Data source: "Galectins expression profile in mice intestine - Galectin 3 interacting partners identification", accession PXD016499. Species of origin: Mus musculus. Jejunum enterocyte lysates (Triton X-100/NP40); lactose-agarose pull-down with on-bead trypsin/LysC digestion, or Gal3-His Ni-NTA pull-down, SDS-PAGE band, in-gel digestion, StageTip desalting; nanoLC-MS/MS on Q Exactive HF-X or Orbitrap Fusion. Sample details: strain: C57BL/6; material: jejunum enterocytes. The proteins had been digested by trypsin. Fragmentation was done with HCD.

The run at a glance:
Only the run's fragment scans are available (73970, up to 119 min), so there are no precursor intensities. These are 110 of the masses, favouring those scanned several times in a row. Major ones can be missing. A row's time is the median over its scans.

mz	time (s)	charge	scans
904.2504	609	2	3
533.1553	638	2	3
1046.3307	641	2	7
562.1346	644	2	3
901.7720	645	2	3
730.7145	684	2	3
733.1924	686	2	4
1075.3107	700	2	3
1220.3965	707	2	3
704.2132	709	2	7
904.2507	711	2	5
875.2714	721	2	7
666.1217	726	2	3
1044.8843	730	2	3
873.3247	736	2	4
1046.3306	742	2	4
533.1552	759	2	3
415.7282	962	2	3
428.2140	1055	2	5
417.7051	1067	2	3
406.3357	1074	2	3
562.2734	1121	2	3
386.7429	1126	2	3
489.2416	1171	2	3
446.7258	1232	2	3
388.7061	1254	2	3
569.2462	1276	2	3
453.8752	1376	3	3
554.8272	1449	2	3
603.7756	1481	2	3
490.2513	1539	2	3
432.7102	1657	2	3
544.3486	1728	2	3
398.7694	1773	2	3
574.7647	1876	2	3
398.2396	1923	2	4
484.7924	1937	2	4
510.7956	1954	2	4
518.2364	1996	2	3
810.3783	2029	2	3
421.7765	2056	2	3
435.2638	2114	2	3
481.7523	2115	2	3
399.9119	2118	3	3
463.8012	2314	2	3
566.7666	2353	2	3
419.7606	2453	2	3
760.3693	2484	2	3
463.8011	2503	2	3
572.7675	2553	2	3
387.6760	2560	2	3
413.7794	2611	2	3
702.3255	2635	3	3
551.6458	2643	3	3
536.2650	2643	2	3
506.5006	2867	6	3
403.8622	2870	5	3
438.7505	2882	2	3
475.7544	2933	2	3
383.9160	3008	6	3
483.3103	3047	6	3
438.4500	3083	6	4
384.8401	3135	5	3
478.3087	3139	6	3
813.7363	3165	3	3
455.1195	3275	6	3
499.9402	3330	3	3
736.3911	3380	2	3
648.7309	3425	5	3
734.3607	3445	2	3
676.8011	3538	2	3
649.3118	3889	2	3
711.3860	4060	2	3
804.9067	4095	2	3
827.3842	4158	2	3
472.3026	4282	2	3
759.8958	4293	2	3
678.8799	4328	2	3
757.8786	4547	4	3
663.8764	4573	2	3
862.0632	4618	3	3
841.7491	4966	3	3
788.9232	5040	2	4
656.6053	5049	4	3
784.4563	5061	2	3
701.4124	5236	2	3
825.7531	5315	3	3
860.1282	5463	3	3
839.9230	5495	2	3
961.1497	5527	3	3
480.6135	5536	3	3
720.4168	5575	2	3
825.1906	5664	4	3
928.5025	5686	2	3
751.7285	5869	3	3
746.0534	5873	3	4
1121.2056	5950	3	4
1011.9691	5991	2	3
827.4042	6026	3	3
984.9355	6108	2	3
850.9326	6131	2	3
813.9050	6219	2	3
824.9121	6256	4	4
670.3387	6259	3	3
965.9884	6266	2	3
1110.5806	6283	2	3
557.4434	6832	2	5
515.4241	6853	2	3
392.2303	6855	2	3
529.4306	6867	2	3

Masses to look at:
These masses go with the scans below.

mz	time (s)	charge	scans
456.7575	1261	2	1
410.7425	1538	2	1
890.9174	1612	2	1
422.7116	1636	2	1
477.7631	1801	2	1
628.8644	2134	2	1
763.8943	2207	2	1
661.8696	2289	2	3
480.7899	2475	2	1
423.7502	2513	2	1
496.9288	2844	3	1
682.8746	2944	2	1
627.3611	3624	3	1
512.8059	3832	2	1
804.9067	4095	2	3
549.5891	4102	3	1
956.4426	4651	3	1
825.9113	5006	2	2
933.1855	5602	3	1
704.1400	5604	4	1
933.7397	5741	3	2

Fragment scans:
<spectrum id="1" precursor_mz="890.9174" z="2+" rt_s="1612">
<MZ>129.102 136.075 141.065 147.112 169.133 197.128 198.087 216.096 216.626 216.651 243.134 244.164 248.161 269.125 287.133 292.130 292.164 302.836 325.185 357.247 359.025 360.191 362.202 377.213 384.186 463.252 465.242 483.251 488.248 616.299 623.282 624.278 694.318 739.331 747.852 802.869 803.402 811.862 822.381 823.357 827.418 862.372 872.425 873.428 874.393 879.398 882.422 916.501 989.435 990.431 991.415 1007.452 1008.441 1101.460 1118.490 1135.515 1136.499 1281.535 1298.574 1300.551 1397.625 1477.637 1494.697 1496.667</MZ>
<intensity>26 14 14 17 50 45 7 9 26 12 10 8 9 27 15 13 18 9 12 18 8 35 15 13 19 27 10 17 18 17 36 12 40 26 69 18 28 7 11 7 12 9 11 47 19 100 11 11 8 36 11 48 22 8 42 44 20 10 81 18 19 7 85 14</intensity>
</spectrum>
Best candidate: ASQPVYQQGQAC[Carbamidomethyl]TNTK - 99%
Peak labels:
129.102 y1-H2O
136.075 Y immonium
141.065 b2-H2O
147.112 y1
169.133 int(PV-CO)
197.128 int(PV)
198.087 int(SQ-H2O)
216.096 int(SQ)
248.161 y2
269.125 b3-H2O
287.133 b3
292.130 int(YQ)
325.185 int(QPV)
360.191 int(PVY)
362.202 y3
384.186 b4
463.252 y4
465.242 b5-H2O
483.251 b5
488.248 int(QPVY)
623.282 y5
694.318 y6
739.331 y13-NH3^2+
747.852 y13^2+
802.869 y14-H2O^2+
822.381 y7
862.372 y8-NH3
879.398 y8
989.435 y9-H2O
990.431 y9-NH3
1007.452 y9
1118.490 y10-NH3
1135.515 y10
1281.535 y11-NH3
1298.574 y11
1300.551 b12-H2O
1397.625 y12
1494.697 y13

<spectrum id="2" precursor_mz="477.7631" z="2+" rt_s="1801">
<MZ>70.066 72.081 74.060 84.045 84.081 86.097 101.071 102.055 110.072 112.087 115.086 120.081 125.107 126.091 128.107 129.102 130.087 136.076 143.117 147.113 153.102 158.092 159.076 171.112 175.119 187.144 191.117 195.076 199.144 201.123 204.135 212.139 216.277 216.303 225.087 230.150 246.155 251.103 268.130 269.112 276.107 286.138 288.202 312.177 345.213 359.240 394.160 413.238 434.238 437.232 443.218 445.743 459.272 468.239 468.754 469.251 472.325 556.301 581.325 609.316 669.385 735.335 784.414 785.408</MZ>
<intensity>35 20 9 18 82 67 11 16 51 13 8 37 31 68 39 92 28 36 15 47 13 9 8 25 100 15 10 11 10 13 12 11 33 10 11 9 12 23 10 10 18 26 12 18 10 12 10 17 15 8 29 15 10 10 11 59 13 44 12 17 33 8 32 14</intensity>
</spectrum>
Best candidate: [Acetyl]-KDILMHR - 90%
Peak labels:
84.081 K-NH3 immonium
86.097 L/I immonium
110.072 H immonium
112.087 R-NH3 immonium
143.117 a1
158.092 y1-NH3
171.112 b1
175.119 y1
268.130 b2-H2O
269.112 b2-NH3
286.138 b2
312.177 y2
443.218 y3
468.754 precursor-H2O^2+
469.251 precursor-NH3^2+
556.301 y4
669.385 y5
784.414 y6

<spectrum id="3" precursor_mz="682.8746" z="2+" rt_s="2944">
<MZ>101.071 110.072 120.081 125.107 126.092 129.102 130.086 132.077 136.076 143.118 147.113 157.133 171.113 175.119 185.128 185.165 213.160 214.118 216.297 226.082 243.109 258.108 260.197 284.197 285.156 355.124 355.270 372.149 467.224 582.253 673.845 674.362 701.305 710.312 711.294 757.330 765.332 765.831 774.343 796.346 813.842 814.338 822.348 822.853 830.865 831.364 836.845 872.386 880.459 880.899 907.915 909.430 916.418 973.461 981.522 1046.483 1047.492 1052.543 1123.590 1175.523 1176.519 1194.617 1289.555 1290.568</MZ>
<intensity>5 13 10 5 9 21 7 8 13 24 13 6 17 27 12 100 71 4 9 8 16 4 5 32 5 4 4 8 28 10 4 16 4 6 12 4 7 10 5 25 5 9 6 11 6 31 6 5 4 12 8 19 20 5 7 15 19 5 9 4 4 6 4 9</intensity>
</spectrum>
Best candidate: [Acetyl]-KAAATTVQEYLK - 35%
Peak labels:
101.071 Q immonium
129.102 y1-H2O
130.086 y1-NH3
136.076 Y immonium
143.118 a1
147.113 y1
171.113 b1
260.197 y2
674.362 precursor-NH3^2+
981.522 y8
1052.543 y9
1123.590 y10
1194.617 y11

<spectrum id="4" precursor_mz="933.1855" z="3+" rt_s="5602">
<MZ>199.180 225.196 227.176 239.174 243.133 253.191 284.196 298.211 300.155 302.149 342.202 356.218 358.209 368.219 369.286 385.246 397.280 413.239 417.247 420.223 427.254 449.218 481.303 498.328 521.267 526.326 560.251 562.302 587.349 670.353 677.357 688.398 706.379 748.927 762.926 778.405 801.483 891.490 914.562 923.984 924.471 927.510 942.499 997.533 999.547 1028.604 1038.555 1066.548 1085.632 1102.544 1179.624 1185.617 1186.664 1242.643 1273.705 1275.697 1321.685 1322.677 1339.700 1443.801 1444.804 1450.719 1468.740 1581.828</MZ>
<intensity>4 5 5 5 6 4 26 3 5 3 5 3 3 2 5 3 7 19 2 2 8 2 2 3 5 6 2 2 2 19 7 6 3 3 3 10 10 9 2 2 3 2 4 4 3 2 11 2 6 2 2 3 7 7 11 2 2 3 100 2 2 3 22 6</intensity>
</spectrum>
Best candidate: not identified

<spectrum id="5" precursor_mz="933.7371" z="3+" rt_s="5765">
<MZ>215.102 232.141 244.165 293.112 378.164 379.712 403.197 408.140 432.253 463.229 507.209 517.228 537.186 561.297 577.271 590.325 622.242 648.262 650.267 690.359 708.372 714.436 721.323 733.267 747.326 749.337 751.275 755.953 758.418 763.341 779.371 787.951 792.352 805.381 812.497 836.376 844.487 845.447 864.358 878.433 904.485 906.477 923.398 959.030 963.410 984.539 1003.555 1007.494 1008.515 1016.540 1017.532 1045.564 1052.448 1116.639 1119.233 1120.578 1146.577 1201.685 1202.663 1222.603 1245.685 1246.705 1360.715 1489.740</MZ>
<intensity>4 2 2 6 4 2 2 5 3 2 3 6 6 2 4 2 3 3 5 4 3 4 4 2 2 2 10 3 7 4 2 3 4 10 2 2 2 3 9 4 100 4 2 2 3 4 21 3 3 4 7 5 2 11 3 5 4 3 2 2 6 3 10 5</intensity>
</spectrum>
Best candidate: ATDFFGGIFM[Oxidation]NNTTDVEMAAIDC[Carbamidomethyl]DK - 60%
Peak labels:
721.323 y6
792.352 y7
923.398 y8
1052.448 y9

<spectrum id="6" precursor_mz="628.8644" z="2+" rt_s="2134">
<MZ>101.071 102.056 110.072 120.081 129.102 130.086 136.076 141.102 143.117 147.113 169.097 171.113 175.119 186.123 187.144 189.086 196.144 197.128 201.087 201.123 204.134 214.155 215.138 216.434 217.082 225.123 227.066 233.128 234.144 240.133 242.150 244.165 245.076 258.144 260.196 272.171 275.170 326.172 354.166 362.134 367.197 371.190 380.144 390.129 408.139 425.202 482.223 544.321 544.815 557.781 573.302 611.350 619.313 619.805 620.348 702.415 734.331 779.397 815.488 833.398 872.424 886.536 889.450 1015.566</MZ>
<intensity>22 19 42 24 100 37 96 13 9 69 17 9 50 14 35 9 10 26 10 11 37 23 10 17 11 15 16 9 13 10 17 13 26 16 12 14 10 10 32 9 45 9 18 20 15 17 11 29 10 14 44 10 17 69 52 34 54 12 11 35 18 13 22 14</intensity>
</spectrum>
Best candidate: QLEALGQEKLK - 99%
Peak labels:
101.071 a1
102.056 E immonium
129.102 y1-H2O
130.086 y1-NH3
147.113 y1
214.155 a2
225.123 b2-NH3
242.150 b2
260.196 y2
354.166 b3-NH3
371.190 b3
425.202 b4-NH3
620.348 precursor-NH3^2+
702.415 y6
815.488 y7
886.536 y8
1015.566 y9

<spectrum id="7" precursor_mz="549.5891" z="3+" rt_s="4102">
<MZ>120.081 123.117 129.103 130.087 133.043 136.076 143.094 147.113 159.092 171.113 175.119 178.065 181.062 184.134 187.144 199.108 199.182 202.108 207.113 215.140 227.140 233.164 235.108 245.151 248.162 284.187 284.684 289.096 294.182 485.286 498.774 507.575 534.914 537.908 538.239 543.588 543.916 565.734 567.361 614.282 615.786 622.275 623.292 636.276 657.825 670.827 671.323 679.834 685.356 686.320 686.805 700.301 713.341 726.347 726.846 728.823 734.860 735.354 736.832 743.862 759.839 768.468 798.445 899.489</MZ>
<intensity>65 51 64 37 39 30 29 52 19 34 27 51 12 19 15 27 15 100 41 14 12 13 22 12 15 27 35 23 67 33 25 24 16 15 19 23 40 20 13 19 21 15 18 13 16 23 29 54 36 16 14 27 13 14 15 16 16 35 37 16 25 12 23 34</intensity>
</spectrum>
Best candidate: C[Carbamidomethyl]QLEINFNTLQTK plus a calcium ion in place of two protons (+37.947 Da), site not determined - 90%
Peak labels:
120.081 F immonium
129.103 y1-H2O
130.087 y1-NH3
133.043 a1
147.113 y1
248.162 y2
289.096 b2
543.588 precursor-H2O^3+
543.916 precursor-NH3^3+
614.282 y10-H2O^2+
623.292 y10^2+
670.827 y11-H2O^2+
671.323 y11-NH3^2+
679.834 y11^2+
734.860 y12-H2O^2+
735.354 y12-NH3^2+
743.862 y12^2+

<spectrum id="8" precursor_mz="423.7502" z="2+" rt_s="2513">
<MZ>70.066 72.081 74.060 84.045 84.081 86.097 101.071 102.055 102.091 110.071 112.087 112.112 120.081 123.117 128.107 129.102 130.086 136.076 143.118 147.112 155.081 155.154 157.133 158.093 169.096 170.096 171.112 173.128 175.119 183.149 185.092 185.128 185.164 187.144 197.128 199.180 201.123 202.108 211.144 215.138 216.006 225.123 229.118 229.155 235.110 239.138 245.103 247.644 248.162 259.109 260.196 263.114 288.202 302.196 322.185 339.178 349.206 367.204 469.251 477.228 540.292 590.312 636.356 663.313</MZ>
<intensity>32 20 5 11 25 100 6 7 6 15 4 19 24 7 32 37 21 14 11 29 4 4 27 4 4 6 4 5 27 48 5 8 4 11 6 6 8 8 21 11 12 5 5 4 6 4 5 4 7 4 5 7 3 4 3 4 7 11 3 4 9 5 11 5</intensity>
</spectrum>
Best candidate: [Delta:H(2)C(2)]-LASSLTTK - 90%
Peak labels:
74.060 T immonium
84.081 K-NH3 immonium
86.097 L/I immonium
112.112 a1
129.102 y1-H2O
130.086 y1-NH3
147.112 y1
183.149 a2
211.144 b2
248.162 y2
349.206 y3
636.356 y6

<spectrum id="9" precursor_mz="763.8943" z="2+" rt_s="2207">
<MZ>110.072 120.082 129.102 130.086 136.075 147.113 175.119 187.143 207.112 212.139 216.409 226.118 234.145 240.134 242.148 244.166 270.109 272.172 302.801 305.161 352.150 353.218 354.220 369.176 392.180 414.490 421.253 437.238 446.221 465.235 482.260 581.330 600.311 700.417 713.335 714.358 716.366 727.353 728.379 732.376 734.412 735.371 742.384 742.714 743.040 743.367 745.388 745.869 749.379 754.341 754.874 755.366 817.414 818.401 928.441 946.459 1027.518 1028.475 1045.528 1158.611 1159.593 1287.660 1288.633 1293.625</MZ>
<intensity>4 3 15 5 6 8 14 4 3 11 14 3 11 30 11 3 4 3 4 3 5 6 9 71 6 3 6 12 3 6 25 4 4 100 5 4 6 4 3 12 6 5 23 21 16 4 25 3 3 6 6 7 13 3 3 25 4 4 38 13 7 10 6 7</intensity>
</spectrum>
Best candidate: [Delta:H(2)C(2)]-VNEIVETNRPDSK - 60%
Peak labels:
129.102 y1-H2O
130.086 y1-NH3
147.113 y1
212.139 a2
234.145 y2
240.134 b2
352.150 b3-NH3
369.176 b3
446.221 y4
465.235 b4-NH3
482.260 b4
581.330 b5
716.366 y6
817.414 y7
928.441 y8-H2O
946.459 y8
1027.518 y9-H2O
1045.528 y9
1158.611 y10
1287.660 y11

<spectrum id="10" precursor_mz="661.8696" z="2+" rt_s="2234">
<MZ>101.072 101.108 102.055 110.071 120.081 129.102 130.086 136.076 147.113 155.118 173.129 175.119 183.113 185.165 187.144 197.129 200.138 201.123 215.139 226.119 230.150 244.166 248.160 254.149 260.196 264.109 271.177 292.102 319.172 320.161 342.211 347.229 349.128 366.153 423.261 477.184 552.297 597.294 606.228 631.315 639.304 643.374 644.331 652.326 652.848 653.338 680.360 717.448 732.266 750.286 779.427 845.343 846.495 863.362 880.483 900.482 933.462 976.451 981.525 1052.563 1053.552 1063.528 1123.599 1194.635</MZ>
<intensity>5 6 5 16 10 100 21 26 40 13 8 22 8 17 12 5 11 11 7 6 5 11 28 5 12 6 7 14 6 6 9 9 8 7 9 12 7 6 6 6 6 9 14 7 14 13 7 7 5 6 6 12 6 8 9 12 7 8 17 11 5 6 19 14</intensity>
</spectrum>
Best candidate: KAAATTVQEYLK - 99%
Peak labels:
101.072 Q immonium
101.108 a1
102.055 E immonium
129.102 y1-H2O
130.086 y1-NH3
136.076 Y immonium
147.113 y1
183.113 b2-NH3
200.138 b2
254.149 b3-NH3
260.196 y2
271.177 b3
342.211 b4
423.261 y3
552.297 y4
643.374 b7
680.360 y5
779.427 y6
880.483 y7
900.482 b9
981.525 y8
1052.563 y9
1063.528 b10
1123.599 y10
1194.635 y11

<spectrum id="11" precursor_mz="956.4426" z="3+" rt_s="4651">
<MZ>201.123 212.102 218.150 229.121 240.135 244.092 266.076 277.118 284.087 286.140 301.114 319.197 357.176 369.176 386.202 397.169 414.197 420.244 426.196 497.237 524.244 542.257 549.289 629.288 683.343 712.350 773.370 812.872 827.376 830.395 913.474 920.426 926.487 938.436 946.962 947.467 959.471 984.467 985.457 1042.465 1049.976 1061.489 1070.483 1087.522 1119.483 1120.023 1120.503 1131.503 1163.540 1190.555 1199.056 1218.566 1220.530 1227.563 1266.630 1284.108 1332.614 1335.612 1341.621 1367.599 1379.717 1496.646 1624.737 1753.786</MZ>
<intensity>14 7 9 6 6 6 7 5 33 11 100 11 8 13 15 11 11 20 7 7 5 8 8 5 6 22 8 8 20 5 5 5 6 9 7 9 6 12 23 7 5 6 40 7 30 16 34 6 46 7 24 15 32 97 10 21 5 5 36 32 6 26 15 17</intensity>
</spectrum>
Best candidate: GQDLGASVGDTIEKEFTYEDYETTAK - 99%
Peak labels:
201.123 y2-NH3
218.150 y2
244.092 int(QD)
277.118 int(EF)
284.087 b3-NH3
286.140 int(DLG)
301.114 b3
319.197 y3
357.176 int(QDL)
386.202 a4
397.169 b4-NH3
414.197 b4
420.244 y4
524.244 b6-H2O
542.257 b6
549.289 y5
629.288 b7
712.350 y6
812.872 y13^2+
827.376 y7
984.467 y16^2+
1070.483 y18^2+
1119.483 y9
1120.023 y19^2+
1163.540 y20^2+
1199.056 y21^2+
1218.566 y22-H2O^2+
1220.530 y10
1227.563 y22^2+
1284.108 y23^2+
1332.614 y24-H2O^2+
1341.621 y24^2+
1367.599 y11
1496.646 y12
1624.737 y13
1753.786 y14

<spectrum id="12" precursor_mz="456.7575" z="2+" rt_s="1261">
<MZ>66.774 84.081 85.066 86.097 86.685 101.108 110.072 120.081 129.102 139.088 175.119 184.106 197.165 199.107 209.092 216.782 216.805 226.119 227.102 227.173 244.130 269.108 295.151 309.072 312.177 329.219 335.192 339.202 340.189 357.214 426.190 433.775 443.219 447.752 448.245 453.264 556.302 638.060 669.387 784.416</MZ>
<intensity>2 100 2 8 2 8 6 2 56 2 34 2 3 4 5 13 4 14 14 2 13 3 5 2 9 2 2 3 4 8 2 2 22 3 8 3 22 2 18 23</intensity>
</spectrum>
Against scan 2, this peptide measures about 42.01 Da lighter. Recurring here: scan 2's y1, y2, y3, y4, y5 and y6. Moved by the same mass: that scan's b2 to 244.130.
Best candidate: KDILMHR - 99%
Peak labels:
84.081 K-NH3 immonium
86.097 L/I immonium
101.108 a1
110.072 H immonium
175.119 y1
226.119 b2-H2O
227.102 b2-NH3
227.173 int(IL)
244.130 b2
269.108 int(MH)
295.151 y2-NH3
312.177 y2
329.219 a3
339.202 b3-H2O
340.189 b3-NH3
357.214 b3
426.190 y3-NH3
443.219 y3
447.752 precursor-H2O^2+
448.245 precursor-NH3^2+
556.302 y4
669.387 y5
784.416 y6

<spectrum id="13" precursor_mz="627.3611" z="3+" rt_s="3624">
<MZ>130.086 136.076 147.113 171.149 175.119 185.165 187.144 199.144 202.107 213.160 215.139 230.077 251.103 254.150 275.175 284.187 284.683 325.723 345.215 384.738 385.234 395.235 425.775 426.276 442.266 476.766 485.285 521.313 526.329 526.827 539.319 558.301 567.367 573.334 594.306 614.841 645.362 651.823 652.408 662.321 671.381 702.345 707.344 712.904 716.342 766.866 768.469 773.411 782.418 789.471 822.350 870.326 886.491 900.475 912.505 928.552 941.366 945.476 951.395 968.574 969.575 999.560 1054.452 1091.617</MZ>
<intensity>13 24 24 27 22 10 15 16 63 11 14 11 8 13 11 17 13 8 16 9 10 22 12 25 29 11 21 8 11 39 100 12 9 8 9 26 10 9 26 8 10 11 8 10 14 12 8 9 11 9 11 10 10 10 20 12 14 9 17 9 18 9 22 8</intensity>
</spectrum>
Best candidate: KDVIPVHYYLIPPPTK - 99%
Peak labels:
130.086 y1-NH3
136.076 Y immonium
147.113 y1
345.215 y3
395.235 b7^2+
442.266 y4
476.766 b8^2+
521.313 y5-H2O
539.319 y5
558.301 b9^2+
614.841 b10^2+
652.408 b6
671.381 b11^2+
712.904 y12^2+
789.471 b7
928.552 y8
1091.617 y9

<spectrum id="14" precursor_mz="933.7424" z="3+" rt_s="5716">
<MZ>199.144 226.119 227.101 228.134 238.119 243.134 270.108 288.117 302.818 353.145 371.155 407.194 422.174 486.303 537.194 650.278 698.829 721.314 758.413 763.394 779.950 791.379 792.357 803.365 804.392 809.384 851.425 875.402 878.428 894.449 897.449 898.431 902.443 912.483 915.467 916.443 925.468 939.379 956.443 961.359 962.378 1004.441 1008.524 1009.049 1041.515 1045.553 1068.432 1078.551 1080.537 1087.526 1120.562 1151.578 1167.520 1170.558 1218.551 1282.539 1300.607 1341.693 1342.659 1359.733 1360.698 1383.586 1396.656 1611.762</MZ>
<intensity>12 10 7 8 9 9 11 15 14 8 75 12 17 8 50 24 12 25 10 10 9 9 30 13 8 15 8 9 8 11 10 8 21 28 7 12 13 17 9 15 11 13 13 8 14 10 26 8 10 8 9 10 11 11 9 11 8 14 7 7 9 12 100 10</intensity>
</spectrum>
Best candidate: ATDFFGGIFMNNTTDVEM[Oxidation]AAIDC[Carbamidomethyl]DK - 90%
Peak labels:
228.134 int(GGI)
270.108 b3-H2O
288.117 b3
422.174 y3
537.194 y4
650.278 y5
721.314 y6
791.379 b8-H2O
792.357 y7
809.384 b8
939.379 y8
956.443 b9
1004.441 y9-CH4SO
1068.432 y9
1167.520 y10
1282.539 y11
1383.586 y12

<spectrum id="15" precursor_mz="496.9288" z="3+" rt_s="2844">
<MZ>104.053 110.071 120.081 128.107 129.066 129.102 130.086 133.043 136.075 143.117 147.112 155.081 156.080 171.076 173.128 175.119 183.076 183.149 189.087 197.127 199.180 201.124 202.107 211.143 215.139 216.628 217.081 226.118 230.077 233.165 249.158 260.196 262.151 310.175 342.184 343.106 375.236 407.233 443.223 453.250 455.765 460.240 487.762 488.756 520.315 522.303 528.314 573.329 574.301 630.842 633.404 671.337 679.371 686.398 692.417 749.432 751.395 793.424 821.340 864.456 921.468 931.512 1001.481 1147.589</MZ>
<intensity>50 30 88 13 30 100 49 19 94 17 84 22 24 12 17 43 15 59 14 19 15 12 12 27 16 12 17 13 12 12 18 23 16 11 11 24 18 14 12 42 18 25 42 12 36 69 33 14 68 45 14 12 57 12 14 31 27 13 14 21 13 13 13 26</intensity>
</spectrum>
Best candidate: MPLSEASDRELLK - 99%
Peak labels:
104.053 M immonium
129.102 y1-H2O
130.086 y1-NH3
147.112 y1
260.196 y2
342.184 b3
453.250 y12^3+
574.301 y10^2+
630.842 y11^2+
679.371 y12^2+
931.512 y8
1147.589 y10
Probable co-eluting peptide: AGDGGIFISR [z=2] - b2 129.066, y1 175.119, y2 262.151, y3 375.236, y4 522.303, y7 749.432, y8 864.456

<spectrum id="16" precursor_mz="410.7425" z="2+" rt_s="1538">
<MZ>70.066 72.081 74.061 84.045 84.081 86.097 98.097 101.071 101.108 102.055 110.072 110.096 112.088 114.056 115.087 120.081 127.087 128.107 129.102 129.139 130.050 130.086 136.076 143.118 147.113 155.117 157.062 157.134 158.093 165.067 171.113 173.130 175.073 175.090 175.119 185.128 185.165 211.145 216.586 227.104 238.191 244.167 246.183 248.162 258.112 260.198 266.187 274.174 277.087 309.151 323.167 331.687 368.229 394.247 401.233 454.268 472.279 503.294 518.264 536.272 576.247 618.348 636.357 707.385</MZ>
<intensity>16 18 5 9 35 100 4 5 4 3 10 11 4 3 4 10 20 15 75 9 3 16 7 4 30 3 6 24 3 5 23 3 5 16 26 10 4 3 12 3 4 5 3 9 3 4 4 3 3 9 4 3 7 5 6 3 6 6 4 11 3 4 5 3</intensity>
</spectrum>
Against scan 8, this peptide measures about 26.02 Da lighter. The peaks in common include scan 8's y1, y2 and y6. Shifted by that mass: scan 8's b2 to 185.128.
Best candidate: LASSLTTK - 95%
Peak labels:
74.061 T immonium
84.081 K-NH3 immonium
86.097 L/I immonium
101.108 K immonium
129.102 y1-H2O
130.086 y1-NH3
147.113 y1
157.134 a2
185.128 b2
244.167 a3
248.162 y2
454.268 b5-H2O
472.279 b5
618.348 y6-H2O
636.357 y6
707.385 y7

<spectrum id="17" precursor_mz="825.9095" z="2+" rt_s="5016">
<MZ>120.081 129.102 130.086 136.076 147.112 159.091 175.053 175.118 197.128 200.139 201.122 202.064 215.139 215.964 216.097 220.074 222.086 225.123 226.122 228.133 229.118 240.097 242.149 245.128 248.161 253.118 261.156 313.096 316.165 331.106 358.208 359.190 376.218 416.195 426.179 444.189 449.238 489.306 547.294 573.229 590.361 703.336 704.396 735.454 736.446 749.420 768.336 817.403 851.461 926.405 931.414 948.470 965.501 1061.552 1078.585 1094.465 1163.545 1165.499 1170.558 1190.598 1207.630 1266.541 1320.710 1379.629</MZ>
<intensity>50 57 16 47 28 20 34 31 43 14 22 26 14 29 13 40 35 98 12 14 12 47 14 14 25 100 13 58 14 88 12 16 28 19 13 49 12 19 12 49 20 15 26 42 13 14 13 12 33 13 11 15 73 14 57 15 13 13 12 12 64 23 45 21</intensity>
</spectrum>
Best candidate: [Acetyl]-C[Carbamidomethyl]QLEINFNTLQTK - 85%
Peak labels:
120.081 F immonium
129.102 y1-H2O
130.086 y1-NH3
147.112 y1
175.053 a1
197.128 int(TL-H2O)
200.139 int(IN-CO)
215.139 int(TL)
216.097 int(NT)
228.133 int(IN)
242.149 int(QL)
248.161 y2
313.096 b2-H2O
331.106 b2
358.208 y3-H2O
359.190 y3-NH3
376.218 y3
416.195 a3
426.179 b3-H2O
444.189 b3
489.306 y4
573.229 b4
704.396 y6
817.403 precursor-NH3^2+
851.461 y7
948.470 y8-NH3
965.501 y8
1061.552 y9-NH3
1078.585 y9
1190.598 y10-NH3
1207.630 y10
1320.710 y11

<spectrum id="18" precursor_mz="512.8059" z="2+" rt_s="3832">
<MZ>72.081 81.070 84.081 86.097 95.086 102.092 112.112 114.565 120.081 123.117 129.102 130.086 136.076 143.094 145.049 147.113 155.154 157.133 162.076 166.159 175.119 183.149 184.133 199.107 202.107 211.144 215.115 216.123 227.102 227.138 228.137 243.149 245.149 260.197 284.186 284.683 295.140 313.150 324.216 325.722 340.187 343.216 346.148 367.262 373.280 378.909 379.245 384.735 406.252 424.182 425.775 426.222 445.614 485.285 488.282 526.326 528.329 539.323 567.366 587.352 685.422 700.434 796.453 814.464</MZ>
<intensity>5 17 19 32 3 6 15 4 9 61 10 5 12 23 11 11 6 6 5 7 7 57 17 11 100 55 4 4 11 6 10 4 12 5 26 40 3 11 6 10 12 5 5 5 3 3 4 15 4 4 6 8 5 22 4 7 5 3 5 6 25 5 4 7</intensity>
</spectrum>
Best candidate: [Delta:H(2)C(2)]-LAEPSQLLK - 75%
Peak labels:
84.081 K-NH3 immonium
86.097 L/I immonium
112.112 a1
129.102 y1-H2O
130.086 y1-NH3
147.113 y1
183.149 a2
211.144 b2
260.197 y2
295.140 int(PSQ-H2O)
313.150 int(PSQ)
340.187 b3
343.216 y6^2+
373.280 y3
685.422 y6
796.453 y7-H2O
814.464 y7

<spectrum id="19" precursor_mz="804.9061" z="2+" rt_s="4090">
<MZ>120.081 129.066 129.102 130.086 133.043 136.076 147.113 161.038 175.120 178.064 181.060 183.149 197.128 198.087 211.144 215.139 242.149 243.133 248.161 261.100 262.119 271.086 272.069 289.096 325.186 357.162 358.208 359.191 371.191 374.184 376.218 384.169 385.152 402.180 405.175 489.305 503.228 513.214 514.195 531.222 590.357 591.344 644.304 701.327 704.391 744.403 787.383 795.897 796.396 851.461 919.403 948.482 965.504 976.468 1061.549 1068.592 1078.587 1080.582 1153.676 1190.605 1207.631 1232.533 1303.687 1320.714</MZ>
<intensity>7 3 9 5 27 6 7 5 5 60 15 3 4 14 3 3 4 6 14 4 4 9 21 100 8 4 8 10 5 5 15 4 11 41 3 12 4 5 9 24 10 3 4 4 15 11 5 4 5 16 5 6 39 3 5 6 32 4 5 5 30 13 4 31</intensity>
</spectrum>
Compared with scan 7, this peptide measures about 37.95 Da lighter. The peaks in common include that scan's b2, y1 and y2.
Best candidate: C[Carbamidomethyl]QLEINFNTLQTK - 99%
Peak labels:
120.081 F immonium
129.102 y1-H2O
130.086 y1-NH3
133.043 a1
147.113 y1
197.128 int(TL-H2O)
215.139 int(TL)
242.149 int(QL)
243.133 int(LE)
248.161 y2
261.100 a2
262.119 int(NF)
271.086 b2-H2O
272.069 b2-NH3
289.096 b2
358.208 y3-H2O
359.191 y3-NH3
371.191 int(QLE)
374.184 a3
376.218 y3
384.169 b3-H2O
385.152 b3-NH3
402.180 b3
489.305 y4
503.228 a4
513.214 b4-H2O
514.195 b4-NH3
531.222 b4
590.357 y5
644.304 b5
704.391 y6
795.897 precursor-H2O^2+
796.396 precursor-NH3^2+
851.461 y7
948.482 y8-NH3
965.504 y8
1061.549 y9-NH3
1078.587 y9
1190.605 y10-NH3
1207.631 y10
1303.687 y11-NH3
1320.714 y11

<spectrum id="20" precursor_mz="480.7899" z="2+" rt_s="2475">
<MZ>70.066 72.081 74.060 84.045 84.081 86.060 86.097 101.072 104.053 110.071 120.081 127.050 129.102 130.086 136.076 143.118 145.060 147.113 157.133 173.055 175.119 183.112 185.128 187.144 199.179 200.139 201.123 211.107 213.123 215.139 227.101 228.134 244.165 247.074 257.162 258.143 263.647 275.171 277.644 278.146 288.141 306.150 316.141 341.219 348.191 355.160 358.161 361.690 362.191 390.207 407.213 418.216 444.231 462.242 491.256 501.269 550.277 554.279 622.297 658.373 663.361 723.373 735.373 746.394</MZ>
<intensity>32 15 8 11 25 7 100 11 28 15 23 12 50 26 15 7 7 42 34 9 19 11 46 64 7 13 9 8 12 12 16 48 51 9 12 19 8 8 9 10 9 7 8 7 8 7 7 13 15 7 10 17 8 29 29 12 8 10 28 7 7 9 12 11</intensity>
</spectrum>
Best candidate: ALLLTTSNK - 99%
Peak labels:
74.060 T immonium
84.081 K-NH3 immonium
86.097 L/I immonium
129.102 y1-H2O
130.086 y1-NH3
147.113 y1
157.133 a2
185.128 b2
348.191 y3
550.277 y5
663.361 y6

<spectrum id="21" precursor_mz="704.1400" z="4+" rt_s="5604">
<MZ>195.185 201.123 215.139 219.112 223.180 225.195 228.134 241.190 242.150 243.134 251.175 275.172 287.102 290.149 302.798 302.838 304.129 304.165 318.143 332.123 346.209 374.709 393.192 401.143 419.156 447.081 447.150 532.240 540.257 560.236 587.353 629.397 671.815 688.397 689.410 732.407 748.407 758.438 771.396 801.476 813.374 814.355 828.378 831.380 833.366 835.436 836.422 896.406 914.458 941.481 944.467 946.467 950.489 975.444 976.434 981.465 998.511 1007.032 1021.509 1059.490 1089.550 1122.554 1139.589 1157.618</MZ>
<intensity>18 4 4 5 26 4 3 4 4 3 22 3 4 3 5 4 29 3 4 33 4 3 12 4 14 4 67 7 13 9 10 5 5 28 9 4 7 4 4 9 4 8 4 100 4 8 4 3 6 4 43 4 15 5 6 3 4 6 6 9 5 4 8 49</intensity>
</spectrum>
Best candidate: [Acetyl]-ILESDRKEPLFGISTGNIITGLAAGAK - 30%
Peak labels:
201.123 y2-NH3
241.190 a2
251.175 b2-H2O
275.172 y3
346.209 y4
587.353 y7
688.397 y8
801.476 y9
941.481 b17-H2O^2+
950.489 b17^2+
998.511 b18-NH3^2+
1007.032 b18^2+

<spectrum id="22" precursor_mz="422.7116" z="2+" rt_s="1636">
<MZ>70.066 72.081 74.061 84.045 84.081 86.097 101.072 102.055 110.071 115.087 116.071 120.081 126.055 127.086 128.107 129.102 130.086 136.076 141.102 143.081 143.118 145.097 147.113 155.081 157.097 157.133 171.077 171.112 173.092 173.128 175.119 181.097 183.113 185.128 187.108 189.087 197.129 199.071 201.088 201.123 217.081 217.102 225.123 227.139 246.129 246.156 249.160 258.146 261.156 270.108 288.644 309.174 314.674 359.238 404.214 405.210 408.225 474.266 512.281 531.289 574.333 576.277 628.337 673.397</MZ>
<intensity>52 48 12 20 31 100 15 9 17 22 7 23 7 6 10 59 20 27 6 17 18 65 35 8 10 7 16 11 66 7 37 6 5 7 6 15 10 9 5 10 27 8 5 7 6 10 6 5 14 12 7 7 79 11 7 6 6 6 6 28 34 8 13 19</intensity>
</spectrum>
Best candidate: ESPGDLAR - 99%
Peak labels:
70.066 P immonium
84.045 E-H2O immonium
86.097 L/I immonium
102.055 a1
175.119 y1
189.087 a2
199.071 b2-H2O
217.081 b2
246.156 y2
270.108 int(PGD)
314.674 y6^2+
359.238 y3
474.266 y4
531.289 y5
628.337 y6

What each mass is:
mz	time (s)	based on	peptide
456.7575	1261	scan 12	KDILMHR
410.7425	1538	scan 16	LASSLTTK
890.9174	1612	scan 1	ASQPVYQQGQAC[Carbamidomethyl]TNTK
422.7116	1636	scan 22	ESPGDLAR
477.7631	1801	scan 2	[Acetyl]-KDILMHR
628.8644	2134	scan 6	QLEALGQEKLK
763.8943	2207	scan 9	[Delta:H(2)C(2)]-VNEIVETNRPDSK (uncertain)
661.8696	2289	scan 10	KAAATTVQEYLK
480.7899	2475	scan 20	ALLLTTSNK
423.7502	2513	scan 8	[Delta:H(2)C(2)]-LASSLTTK
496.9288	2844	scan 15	MPLSEASDRELLK
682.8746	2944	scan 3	[Acetyl]-KAAATTVQEYLK (only a guess)
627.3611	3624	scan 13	KDVIPVHYYLIPPPTK
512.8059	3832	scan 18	[Delta:H(2)C(2)]-LAEPSQLLK (uncertain)
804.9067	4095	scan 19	C[Carbamidomethyl]QLEINFNTLQTK
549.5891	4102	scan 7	C[Carbamidomethyl]QLEINFNTLQTK with a calcium ion in place of two protons (+37.947 Da) (unlocalised)
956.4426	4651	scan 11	GQDLGASVGDTIEKEFTYEDYETTAK
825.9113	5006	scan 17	[Acetyl]-C[Carbamidomethyl]QLEINFNTLQTK
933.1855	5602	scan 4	unknown
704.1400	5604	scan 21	[Acetyl]-ILESDRKEPLFGISTGNIITGLAAGAK (only a guess)
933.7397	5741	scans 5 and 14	ATDFFGGIFMNNTTDVEM[Oxidation]AAIDC[Carbamidomethyl]DK